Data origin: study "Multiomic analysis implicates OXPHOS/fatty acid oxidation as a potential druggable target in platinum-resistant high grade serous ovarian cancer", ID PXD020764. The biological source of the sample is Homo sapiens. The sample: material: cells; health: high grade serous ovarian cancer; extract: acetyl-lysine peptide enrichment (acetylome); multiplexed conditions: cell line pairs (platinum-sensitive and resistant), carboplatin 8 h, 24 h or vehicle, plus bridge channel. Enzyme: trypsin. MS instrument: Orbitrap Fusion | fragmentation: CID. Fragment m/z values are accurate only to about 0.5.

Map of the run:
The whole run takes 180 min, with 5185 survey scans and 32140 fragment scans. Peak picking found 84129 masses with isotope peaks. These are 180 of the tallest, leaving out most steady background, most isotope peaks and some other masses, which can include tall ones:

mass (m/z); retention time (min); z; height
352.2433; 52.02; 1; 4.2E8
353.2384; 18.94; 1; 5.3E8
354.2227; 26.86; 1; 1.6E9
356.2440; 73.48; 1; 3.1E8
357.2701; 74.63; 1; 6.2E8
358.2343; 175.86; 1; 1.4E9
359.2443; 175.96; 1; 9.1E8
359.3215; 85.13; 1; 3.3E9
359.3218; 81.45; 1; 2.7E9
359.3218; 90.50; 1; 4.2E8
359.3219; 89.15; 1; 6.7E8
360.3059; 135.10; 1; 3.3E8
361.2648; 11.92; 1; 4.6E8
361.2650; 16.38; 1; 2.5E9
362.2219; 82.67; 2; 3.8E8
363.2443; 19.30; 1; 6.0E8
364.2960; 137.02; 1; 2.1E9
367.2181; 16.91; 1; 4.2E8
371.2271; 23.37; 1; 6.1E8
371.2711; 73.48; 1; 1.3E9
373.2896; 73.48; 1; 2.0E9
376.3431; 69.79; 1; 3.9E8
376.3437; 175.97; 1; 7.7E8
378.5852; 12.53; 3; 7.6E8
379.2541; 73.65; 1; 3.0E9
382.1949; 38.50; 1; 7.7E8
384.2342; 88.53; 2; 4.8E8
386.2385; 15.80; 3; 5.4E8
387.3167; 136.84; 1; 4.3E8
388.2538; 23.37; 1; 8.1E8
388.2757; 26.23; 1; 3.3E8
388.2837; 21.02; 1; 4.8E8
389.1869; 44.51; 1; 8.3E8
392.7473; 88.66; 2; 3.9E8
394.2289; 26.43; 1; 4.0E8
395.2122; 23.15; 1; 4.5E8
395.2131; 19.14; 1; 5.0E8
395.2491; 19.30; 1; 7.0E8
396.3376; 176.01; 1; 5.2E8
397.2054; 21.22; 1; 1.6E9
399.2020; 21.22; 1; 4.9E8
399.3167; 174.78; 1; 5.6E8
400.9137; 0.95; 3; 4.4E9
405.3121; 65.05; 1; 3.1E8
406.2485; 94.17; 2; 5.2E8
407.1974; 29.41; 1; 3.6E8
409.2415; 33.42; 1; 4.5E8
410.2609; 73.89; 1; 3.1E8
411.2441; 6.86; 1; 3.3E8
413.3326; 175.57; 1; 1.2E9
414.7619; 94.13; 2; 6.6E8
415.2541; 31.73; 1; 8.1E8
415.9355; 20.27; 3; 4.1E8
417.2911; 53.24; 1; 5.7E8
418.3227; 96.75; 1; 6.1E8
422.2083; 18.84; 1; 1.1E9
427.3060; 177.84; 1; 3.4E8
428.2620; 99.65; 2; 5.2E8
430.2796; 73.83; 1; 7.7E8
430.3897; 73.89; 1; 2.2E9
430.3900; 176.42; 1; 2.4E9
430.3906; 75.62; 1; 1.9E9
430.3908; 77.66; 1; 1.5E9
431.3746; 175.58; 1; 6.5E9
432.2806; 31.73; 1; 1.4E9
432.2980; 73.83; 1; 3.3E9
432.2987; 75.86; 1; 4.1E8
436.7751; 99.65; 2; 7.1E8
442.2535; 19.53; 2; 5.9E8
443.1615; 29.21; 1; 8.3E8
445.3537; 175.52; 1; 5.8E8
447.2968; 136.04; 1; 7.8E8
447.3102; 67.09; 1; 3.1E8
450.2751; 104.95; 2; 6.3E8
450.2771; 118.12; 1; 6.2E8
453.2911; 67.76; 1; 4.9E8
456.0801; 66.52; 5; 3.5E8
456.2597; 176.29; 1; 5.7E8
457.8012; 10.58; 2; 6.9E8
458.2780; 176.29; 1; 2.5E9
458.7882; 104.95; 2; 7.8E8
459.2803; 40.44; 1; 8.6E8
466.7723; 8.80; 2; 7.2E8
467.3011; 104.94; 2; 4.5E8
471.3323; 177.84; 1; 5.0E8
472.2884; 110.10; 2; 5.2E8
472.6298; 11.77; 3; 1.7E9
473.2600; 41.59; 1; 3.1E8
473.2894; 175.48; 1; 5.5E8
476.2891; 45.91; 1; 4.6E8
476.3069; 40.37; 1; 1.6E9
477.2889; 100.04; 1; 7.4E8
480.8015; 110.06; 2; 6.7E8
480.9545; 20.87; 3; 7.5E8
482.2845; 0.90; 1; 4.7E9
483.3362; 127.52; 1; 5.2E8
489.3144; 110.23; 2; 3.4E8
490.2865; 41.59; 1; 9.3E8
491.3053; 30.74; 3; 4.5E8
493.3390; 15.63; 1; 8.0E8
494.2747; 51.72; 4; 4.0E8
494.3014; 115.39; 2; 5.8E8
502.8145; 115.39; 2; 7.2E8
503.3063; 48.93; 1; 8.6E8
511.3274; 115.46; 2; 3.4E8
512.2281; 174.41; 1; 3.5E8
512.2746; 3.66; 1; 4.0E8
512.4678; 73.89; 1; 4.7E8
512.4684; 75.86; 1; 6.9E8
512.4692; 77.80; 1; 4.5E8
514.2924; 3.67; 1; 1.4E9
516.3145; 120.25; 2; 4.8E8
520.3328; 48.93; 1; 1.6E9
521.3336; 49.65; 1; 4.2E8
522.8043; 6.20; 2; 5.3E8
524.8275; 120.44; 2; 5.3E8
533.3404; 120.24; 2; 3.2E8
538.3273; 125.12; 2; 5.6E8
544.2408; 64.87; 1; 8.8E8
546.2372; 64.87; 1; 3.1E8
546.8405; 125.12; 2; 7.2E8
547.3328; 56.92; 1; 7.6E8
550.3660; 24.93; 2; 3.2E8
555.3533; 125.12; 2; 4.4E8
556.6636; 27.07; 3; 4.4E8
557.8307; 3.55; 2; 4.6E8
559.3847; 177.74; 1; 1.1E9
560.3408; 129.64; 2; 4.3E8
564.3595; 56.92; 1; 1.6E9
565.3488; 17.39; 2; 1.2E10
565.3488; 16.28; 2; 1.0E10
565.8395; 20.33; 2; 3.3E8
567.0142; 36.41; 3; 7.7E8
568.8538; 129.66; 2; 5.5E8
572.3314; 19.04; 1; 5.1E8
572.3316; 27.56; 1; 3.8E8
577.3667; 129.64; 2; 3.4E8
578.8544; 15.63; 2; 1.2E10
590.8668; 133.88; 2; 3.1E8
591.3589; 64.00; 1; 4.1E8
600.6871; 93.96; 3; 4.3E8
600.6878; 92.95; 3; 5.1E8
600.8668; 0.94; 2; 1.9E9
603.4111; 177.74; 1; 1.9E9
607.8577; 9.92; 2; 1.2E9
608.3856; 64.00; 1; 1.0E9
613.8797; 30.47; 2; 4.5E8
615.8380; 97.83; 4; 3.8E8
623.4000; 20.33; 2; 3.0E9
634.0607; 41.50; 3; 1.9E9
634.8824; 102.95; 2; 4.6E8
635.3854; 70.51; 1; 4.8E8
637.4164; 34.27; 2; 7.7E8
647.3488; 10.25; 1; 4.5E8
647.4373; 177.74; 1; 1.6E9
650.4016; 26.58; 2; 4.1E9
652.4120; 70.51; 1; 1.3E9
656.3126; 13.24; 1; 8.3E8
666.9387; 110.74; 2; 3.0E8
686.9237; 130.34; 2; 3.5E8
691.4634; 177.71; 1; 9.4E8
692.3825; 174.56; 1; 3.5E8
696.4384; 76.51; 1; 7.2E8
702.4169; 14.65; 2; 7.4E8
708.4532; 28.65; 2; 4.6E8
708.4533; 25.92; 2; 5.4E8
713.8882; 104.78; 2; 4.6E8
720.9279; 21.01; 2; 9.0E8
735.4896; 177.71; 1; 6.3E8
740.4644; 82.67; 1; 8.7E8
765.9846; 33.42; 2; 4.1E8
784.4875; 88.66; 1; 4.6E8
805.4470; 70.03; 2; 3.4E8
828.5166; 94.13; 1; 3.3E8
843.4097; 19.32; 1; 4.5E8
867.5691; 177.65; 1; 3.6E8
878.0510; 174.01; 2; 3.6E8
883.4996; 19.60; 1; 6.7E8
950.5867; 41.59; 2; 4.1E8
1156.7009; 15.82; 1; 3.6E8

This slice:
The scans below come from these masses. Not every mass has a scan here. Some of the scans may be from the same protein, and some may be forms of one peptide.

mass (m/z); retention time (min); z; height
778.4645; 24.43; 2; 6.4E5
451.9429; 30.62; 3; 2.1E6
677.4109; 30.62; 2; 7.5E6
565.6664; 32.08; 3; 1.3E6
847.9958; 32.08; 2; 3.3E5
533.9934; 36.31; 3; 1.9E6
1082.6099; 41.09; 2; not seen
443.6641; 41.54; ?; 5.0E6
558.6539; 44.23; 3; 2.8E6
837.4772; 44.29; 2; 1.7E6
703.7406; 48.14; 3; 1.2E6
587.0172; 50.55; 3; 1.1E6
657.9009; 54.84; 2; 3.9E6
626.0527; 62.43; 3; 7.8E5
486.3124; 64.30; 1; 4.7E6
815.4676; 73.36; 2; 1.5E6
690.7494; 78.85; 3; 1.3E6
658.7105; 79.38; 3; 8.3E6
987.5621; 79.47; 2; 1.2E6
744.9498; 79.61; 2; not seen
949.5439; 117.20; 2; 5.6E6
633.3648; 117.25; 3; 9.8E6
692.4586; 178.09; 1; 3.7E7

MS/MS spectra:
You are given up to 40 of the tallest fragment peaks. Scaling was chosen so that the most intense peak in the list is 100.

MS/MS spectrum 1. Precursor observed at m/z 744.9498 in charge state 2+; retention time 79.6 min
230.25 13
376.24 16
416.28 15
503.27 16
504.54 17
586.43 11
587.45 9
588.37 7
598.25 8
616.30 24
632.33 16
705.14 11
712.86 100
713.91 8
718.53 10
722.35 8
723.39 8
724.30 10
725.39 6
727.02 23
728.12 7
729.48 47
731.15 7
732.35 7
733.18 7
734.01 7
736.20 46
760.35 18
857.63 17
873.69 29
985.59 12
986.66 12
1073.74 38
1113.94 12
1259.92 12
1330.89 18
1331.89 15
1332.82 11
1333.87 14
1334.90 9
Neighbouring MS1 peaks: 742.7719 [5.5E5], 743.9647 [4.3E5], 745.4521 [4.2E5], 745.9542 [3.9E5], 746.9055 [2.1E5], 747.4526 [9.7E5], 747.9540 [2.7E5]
Peak identities: 376.24 y1; 504.54 y2; 632.33 y3; 760.35 y4; 873.69 y5; 986.66 y6; 1073.74 y7; 416.28 b1; 503.27 b2; 616.30 b3; 729.48 b4; 857.63 b5; 985.59 b6; 598.25 b3-H2O; 736.20 precursor-H2O++
Peptide call: [TMT6plex]-WSLLQQQK[TMT6plex] - high, 99%
From: Keratin, type II cytoskeletal 8 (KRT8, P05787) (or a close relative)

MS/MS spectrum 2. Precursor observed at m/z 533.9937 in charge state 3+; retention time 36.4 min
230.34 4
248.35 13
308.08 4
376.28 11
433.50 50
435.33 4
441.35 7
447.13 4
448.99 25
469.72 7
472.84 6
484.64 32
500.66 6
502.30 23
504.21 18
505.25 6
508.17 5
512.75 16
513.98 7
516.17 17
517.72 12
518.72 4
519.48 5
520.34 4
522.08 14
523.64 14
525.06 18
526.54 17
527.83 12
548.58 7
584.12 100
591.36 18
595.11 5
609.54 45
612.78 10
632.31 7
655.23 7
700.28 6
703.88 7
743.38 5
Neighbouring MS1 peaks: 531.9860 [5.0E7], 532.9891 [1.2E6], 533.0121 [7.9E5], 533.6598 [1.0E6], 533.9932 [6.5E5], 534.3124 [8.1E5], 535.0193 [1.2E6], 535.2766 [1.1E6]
Peak identities: 376.28 y1; 433.50 y2; 504.21 y3; 632.31 y4; 472.84 y7++; 522.08 y8++; 655.23 b5; 448.99 b7++; 484.64 b8++; 584.12 b10++; 612.78 b11++; 527.83 precursor-H2O+++; 505.25 y3 13C
Peptide call: [TMT6plex]-TGPAVAK[Acetyl]AQAGK[TMT6plex] isolated at M+1 - high, 99%
From: Treacle protein (TCOF1, Q13428)

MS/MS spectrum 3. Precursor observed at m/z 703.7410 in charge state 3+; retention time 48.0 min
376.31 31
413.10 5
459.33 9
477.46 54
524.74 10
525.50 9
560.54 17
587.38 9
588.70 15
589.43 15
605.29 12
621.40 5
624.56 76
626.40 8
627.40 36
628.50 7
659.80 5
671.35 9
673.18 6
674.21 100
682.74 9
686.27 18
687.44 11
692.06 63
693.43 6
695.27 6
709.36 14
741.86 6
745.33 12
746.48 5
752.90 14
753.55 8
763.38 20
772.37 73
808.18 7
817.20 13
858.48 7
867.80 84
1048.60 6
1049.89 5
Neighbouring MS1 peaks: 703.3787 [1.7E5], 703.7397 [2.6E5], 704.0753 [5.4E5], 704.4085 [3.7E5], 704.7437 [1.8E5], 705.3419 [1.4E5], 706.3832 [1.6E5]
Peak identities: 376.31 y1; 477.46 y2; 605.29 y3; 763.38 y5; 693.43 y12++; 741.86 y13++; 459.33 b3; 627.40 b5; 1048.60 b9; 524.74 b9++; 560.54 b10++; 588.70 b11++; 624.56 b12++; 674.21 b13++; 709.36 b14++; 752.90 b15++; 867.80 b17++; 587.38 y3-H2O; 745.33 y5-H2O; 808.18 b16-H2O++; 858.48 b17-H2O++; 817.20 b16++ or y15-H2O++; 628.50 b5 13C
Peptide call: [TMT6plex]-GATPAPPGK[Acetyl]AGAVASQTK[TMT6plex] - high, 99%
From: Treacle protein (TCOF1, Q13428)

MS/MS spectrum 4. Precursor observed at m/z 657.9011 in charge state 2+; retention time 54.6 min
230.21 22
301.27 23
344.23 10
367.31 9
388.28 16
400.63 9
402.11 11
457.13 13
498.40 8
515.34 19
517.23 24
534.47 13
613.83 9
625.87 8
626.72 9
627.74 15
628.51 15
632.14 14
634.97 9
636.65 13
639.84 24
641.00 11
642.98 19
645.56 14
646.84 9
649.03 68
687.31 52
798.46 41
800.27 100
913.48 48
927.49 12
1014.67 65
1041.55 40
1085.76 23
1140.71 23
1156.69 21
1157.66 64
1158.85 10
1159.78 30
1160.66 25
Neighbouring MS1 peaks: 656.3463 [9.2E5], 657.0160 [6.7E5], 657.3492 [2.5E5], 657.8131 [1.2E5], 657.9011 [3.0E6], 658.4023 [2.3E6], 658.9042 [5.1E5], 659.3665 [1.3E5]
Peak identities: 402.11 y3; 515.34 y4; 798.46 y6; 927.49 y7; 1014.67 y8; 301.27 b1; 388.28 b2; 517.23 b3; 687.31 b4; 344.23 b4++; 800.27 b5; 913.48 b6; 1041.55 b7; 1140.71 b8; 649.03 precursor-H2O++
Peptide call: [TMT6plex]-ASEK[Acetyl]ILQVR - high, 99%
From: Treacle protein (TCOF1, Q13428)

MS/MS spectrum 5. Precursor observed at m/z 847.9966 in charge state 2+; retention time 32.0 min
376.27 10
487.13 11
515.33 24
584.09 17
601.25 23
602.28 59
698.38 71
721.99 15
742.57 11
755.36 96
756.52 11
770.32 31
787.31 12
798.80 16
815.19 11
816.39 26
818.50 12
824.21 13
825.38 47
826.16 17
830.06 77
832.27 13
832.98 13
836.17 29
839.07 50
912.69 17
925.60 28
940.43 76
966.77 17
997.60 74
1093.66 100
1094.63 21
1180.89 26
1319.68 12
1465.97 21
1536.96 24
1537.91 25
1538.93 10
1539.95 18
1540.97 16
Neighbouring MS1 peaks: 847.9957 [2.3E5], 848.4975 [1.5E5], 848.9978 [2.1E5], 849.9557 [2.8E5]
Peak identities: 376.27 y1; 601.25 y3; 698.38 y4; 755.36 y5; 925.60 y6; 1093.66 y8; 1180.89 y9; 515.33 b3; 602.28 b4; 770.32 b6; 940.43 b7; 997.60 b8; 1319.68 b11; 487.13 a3 or y2-NH3; 839.07 precursor-H2O++; 756.52 y5 13C
Peptide call: [TMT6plex]-PTSSPAK[Acetyl]GPPQK[TMT6plex] - high, 99%
From: Treacle protein (TCOF1, Q13428)

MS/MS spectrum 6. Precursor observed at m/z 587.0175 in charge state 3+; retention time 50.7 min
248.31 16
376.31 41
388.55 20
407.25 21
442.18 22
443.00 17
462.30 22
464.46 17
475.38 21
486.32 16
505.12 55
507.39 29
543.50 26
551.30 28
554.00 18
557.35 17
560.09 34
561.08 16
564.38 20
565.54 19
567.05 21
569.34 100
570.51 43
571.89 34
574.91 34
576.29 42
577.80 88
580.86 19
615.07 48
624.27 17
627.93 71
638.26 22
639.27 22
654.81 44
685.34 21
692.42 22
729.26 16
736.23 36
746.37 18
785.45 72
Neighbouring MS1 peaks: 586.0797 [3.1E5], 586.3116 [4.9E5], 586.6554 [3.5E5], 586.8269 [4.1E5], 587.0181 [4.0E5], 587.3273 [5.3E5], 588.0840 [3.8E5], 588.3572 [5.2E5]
Peak identities: 376.31 y1; 505.12 y2; 576.29 y3; 746.37 y4; 638.26 y9++; 685.34 b5; 507.39 b8++; 627.93 b10++; 692.42 b11++
Peptide call: [TMT6plex]-TGPTVTQVK[Acetyl]AEK[TMT6plex] - high, 99%
From: Treacle protein (TCOF1, Q13428)

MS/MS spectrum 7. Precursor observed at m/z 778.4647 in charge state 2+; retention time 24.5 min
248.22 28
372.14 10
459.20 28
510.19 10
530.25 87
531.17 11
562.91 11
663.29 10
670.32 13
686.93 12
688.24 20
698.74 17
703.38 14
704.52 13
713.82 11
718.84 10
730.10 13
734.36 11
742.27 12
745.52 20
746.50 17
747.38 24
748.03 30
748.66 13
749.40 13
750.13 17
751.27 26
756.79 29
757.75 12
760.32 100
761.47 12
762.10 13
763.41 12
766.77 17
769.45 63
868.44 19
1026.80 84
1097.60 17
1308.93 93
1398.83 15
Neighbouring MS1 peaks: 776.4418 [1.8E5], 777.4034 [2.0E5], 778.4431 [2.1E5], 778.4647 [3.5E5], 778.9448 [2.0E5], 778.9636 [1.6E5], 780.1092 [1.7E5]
Peak identities: 688.24 y5; 1026.80 y8; 1097.60 y9; 372.14 b2; 459.20 b3; 868.44 b7; 530.25 y3 or b4; 670.32 y5-H2O or a6; 769.45 precursor-H2O++
Peptide call: [TMT6plex]-AASAPAK[Acetyl]GTPGK[TMT6plex] - high, 99%
From: Treacle protein (TCOF1, Q13428)

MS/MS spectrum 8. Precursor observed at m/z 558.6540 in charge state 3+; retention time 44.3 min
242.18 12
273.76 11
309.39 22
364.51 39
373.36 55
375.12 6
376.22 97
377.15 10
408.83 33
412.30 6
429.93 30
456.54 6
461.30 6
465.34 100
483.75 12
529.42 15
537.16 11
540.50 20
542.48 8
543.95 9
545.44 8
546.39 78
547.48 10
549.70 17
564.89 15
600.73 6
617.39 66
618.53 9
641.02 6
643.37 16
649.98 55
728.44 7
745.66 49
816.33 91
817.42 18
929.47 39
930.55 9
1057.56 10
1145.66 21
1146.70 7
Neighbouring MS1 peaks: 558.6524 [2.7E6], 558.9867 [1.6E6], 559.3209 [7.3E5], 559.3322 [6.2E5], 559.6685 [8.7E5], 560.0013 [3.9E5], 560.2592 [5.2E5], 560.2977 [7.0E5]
Peak identities: 376.22 y1; 546.39 y2; 273.76 y2++; 617.39 y3; 309.39 y3++; 745.66 y4; 429.93 y5++; 373.36 b5++; 816.33 b6; 408.83 b6++; 929.47 b7; 1057.56 b8; 529.42 b8++; 564.89 b9++; 649.98 b10++; 728.44 y4-NH3; 412.30 b2-H2O; 641.02 b10-H2O++; 465.34 b7++ or y6++; 377.15 y1 13C; 547.48 y2 13C; 618.53 y3 13C; 817.42 b6 13C; 930.55 b7 13C
Peptide call: [TMT6plex]-AEEDAALQAK[Acetyl]K[TMT6plex] - high, 99%
From: Treacle protein (TCOF1, Q13428)

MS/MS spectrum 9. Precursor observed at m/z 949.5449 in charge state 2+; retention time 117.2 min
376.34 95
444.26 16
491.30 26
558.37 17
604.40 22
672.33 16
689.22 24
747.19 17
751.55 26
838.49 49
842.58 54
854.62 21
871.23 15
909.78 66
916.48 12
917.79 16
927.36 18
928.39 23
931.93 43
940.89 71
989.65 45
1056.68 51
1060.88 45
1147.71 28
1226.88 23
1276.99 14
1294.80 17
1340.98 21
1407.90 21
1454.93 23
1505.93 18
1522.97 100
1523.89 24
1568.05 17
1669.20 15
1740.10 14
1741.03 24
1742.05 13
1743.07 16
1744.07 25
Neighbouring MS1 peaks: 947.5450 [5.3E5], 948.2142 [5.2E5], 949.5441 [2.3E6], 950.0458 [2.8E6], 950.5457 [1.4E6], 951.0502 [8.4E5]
Peak identities: 376.34 y1; 491.30 y2; 604.40 y3; 751.55 y4; 838.49 y5; 909.78 y6; 1056.68 y7; 1226.88 y8; 1340.98 y9; 1454.93 y10; 1568.05 y11; 444.26 b2; 558.37 b3; 672.33 b4; 842.58 b5; 989.65 b6; 1060.88 b7; 1147.71 b8; 1294.80 b9; 1407.90 b10; 1522.97 b11; 1505.93 b11-NH3; 940.89 precursor-H2O++; 1523.89 b11 13C
Peptide call: [TMT6plex]-TLNNK[Acetyl]FASFIDK[TMT6plex] - high, 99%
From: Keratin, type II cytoskeletal 8 (KRT8, P05787) (or a close relative)

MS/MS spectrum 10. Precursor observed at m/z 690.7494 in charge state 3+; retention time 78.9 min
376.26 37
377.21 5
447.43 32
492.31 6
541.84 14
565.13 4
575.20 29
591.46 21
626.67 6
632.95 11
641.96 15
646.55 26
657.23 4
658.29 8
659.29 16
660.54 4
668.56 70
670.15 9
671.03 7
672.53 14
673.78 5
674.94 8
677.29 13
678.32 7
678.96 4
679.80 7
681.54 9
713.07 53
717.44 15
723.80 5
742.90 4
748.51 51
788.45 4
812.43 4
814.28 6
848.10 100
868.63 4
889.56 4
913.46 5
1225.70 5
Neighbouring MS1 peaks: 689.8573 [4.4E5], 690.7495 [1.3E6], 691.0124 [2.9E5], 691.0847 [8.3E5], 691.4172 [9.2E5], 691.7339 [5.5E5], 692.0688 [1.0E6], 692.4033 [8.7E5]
Peak identities: 376.26 y1; 447.43 y2; 575.20 y3; 646.55 y4; 717.44 y5; 788.45 y6; 889.56 y7; 658.29 y11++; 659.29 b5; 492.31 b8++; 541.84 b9++; 591.46 b10++; 641.96 b11++; 677.29 b12++; 713.07 b13++; 748.51 b14++; 812.43 b15++; 848.10 b16++; 632.95 b11-H2O++; 668.56 b12-H2O++; 377.21 y1 13C
Peptide call: [TMT6plex]-GTISAPGK[Acetyl]VVTAAAQAK[TMT6plex] - high, 99%
From: Treacle protein (TCOF1, Q13428)

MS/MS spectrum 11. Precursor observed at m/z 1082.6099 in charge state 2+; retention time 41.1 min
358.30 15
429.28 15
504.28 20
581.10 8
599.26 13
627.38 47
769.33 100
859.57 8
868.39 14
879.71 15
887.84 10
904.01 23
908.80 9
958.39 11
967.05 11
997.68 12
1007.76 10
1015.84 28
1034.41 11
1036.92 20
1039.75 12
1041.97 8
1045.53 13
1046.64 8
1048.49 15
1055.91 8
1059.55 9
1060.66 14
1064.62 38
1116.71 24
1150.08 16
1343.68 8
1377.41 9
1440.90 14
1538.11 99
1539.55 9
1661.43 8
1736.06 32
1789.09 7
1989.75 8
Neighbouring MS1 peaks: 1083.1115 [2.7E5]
Peak identities: 504.28 y3; 958.39 y8; 1015.84 y9; 1116.71 y10; 1343.68 y12; 1440.90 y13; 1538.11 y14; 769.33 y14++; 1736.06 y16; 868.39 y16++; 904.01 y17++; 358.30 b2; 429.28 b3; 627.38 b5; 1048.49 b9; 997.68 y9-H2O; 859.57 y16-H2O++; 599.26 a5
Peptide call: [TMT6plex]-GAAPTPPGK[Acetyl]TGPSAAQAGK[TMT6plex] - high, 99%
From: Treacle protein (TCOF1, Q13428)

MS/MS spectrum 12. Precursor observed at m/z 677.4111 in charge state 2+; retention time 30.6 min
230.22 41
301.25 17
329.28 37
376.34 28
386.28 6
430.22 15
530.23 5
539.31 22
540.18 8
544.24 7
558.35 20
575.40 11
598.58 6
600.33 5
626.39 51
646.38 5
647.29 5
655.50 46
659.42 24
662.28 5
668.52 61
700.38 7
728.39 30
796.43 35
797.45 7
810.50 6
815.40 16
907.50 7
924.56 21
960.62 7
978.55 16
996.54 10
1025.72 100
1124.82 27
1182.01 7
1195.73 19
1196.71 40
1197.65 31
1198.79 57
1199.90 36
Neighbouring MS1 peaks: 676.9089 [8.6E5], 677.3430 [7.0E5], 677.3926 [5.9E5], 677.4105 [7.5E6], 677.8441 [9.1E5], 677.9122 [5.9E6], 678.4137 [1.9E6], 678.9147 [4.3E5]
Peak identities: 376.34 y1; 539.31 y2; 626.39 y3; 796.43 y4; 924.56 y5; 1025.72 y6; 329.28 b1; 430.22 b2; 558.35 b3; 728.39 b4; 815.40 b5; 978.55 b6; 907.50 y5-NH3; 960.62 b6-H2O; 301.25 a1; 530.23 a3; 700.38 a4; 668.52 precursor-H2O++; 540.18 y2 13C
Peptide call: [TMT6plex]-VTQK[Acetyl]SYK[TMT6plex] - high, 99%
From: Keratin, type II cytoskeletal 8 (KRT8, P05787) (or a close relative)

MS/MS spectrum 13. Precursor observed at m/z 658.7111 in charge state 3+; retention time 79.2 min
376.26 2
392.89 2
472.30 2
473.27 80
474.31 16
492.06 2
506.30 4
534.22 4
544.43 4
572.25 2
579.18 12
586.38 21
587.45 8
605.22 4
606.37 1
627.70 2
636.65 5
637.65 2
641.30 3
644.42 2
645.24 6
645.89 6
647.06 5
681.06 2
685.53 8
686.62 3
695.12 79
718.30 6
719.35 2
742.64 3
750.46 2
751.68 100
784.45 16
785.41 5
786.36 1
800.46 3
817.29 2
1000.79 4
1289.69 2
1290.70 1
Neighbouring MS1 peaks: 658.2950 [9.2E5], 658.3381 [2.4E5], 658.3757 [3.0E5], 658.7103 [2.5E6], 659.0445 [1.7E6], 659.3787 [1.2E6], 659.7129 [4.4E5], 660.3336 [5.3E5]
Peak identities: 376.26 y1; 473.27 y2; 586.38 y3; 800.46 y5; 784.45 b5; 695.12 b11++; 751.68 b12++; 579.18 b9-H2O++ or b9-NH3++; 474.31 y2 13C; 587.45 y3 13C; 785.41 b5 13C
Peptide call: [TMT6plex]-DGK[Acetyl]LVSESSDVLPK[TMT6plex] - high, 99%
From: Keratin, type II cytoskeletal 8 (KRT8, P05787) (or a close relative)

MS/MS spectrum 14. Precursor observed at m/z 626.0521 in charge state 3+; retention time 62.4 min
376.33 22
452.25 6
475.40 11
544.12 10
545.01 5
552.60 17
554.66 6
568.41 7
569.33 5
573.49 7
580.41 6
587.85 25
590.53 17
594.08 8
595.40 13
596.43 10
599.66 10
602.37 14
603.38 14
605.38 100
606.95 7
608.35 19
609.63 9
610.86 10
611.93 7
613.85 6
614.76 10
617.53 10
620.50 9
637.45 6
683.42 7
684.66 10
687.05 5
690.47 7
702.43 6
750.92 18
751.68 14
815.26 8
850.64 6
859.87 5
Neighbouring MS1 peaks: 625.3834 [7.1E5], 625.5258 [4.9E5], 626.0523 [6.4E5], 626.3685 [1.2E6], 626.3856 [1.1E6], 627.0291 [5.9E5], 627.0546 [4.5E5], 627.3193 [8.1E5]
Peak identities: 376.33 y1; 475.40 y2; 702.43 y4; 850.64 b6; 552.60 b9++; 587.85 b10++; 637.45 b11++; 750.92 b13++
Peptide call: [TMT6plex]-GPPQK[Acetyl]AGPVAVQVK[TMT6plex] - high, 99%
From: Treacle protein (TCOF1, Q13428)

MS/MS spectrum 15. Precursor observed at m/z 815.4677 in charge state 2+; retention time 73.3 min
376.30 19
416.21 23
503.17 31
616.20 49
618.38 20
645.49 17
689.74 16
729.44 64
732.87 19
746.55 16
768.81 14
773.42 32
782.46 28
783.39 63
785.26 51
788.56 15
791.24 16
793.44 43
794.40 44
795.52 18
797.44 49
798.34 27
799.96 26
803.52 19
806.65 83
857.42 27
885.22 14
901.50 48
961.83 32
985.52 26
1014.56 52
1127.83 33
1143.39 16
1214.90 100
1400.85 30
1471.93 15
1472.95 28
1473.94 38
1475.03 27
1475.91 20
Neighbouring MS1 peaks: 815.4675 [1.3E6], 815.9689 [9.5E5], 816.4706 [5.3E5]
Relative to scan 1, the neutral mass is about 141.04 Da heavier. The peaks in common include scan 1's b1, b2, b4, b5 and b6. Moved by the same mass: scan 1's y2 to 645.49 (y5 here), y3 to 773.42 (y6 here), y4 to 901.50 (y7 here), y5 to 1014.56 (y8 here), y6 to 1127.83 (y9 here).
Peak identities: 645.49 y5; 773.42 y6; 901.50 y7; 1014.56 y8; 1127.83 y9; 416.21 b1; 503.17 b2; 729.44 b4; 857.42 b5; 985.52 b6; 806.65 precursor-H2O++
Peptide call: [TMT6plex]-WSLLQQQK[Acetyl]TAR - high, 99%
From: Keratin, type II cytoskeletal 8 (KRT8, P05787) (or a close relative)

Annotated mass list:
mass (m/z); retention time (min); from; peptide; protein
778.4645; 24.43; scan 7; [TMT6plex]-AASAPAK[Acetyl]GTPGK[TMT6plex]; TCOF1
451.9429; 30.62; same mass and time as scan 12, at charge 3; [TMT6plex]-VTQK[Acetyl]SYK[TMT6plex]; KRT8 (or a close relative)
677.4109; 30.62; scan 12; [TMT6plex]-VTQK[Acetyl]SYK[TMT6plex]; KRT8 (or a close relative)
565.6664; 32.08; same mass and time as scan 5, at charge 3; [TMT6plex]-PTSSPAK[Acetyl]GPPQK[TMT6plex]; TCOF1
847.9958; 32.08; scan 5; [TMT6plex]-PTSSPAK[Acetyl]GPPQK[TMT6plex]; TCOF1
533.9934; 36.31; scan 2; [TMT6plex]-TGPAVAK[Acetyl]AQAGK[TMT6plex] isolated at M+1; TCOF1
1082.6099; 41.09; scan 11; [TMT6plex]-GAAPTPPGK[Acetyl]TGPSAAQAGK[TMT6plex]; TCOF1
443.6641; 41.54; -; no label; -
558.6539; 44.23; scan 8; [TMT6plex]-AEEDAALQAK[Acetyl]K[TMT6plex]; TCOF1
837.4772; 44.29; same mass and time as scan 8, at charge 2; [TMT6plex]-AEEDAALQAK[Acetyl]K[TMT6plex]; TCOF1
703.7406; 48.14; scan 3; [TMT6plex]-GATPAPPGK[Acetyl]AGAVASQTK[TMT6plex]; TCOF1
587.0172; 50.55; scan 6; [TMT6plex]-TGPTVTQVK[Acetyl]AEK[TMT6plex]; TCOF1
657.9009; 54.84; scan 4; [TMT6plex]-ASEK[Acetyl]ILQVR; TCOF1
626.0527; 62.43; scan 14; [TMT6plex]-GPPQK[Acetyl]AGPVAVQVK[TMT6plex]; TCOF1
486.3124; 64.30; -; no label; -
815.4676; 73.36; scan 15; [TMT6plex]-WSLLQQQK[Acetyl]TAR; KRT8 (or a close relative)
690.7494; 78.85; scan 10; [TMT6plex]-GTISAPGK[Acetyl]VVTAAAQAK[TMT6plex]; TCOF1
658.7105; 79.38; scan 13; [TMT6plex]-DGK[Acetyl]LVSESSDVLPK[TMT6plex]; KRT8 (or a close relative)
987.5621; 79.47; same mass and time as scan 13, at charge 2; [TMT6plex]-DGK[Acetyl]LVSESSDVLPK[TMT6plex]; KRT8 (or a close relative)
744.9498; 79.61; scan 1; [TMT6plex]-WSLLQQQK[TMT6plex]; KRT8 (or a close relative)
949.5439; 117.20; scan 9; [TMT6plex]-TLNNK[Acetyl]FASFIDK[TMT6plex]; KRT8 (or a close relative)
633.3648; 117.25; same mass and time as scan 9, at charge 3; [TMT6plex]-TLNNK[Acetyl]FASFIDK[TMT6plex]; KRT8 (or a close relative)
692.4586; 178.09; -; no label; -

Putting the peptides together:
- Scans 1, 9, 12, 13 and 15: 5 peptides of Keratin, type II cytoskeletal 8 (KRT8, P05787). These scans cover residues 5-11, 97-108, 123-133 and 470-483 of its 483 residues. 1 of the peptides could also come from a close relative.
- Scans 2, 3, 4, 5, 6, 7, 8, 10, 11 and 14: 10 peptides of Treacle protein (TCOF1, Q13428). These scans cover residues 65-75, 293-331, 394-405, 580-600, 747-758, 804-820 and 910-928 of its 1488 residues.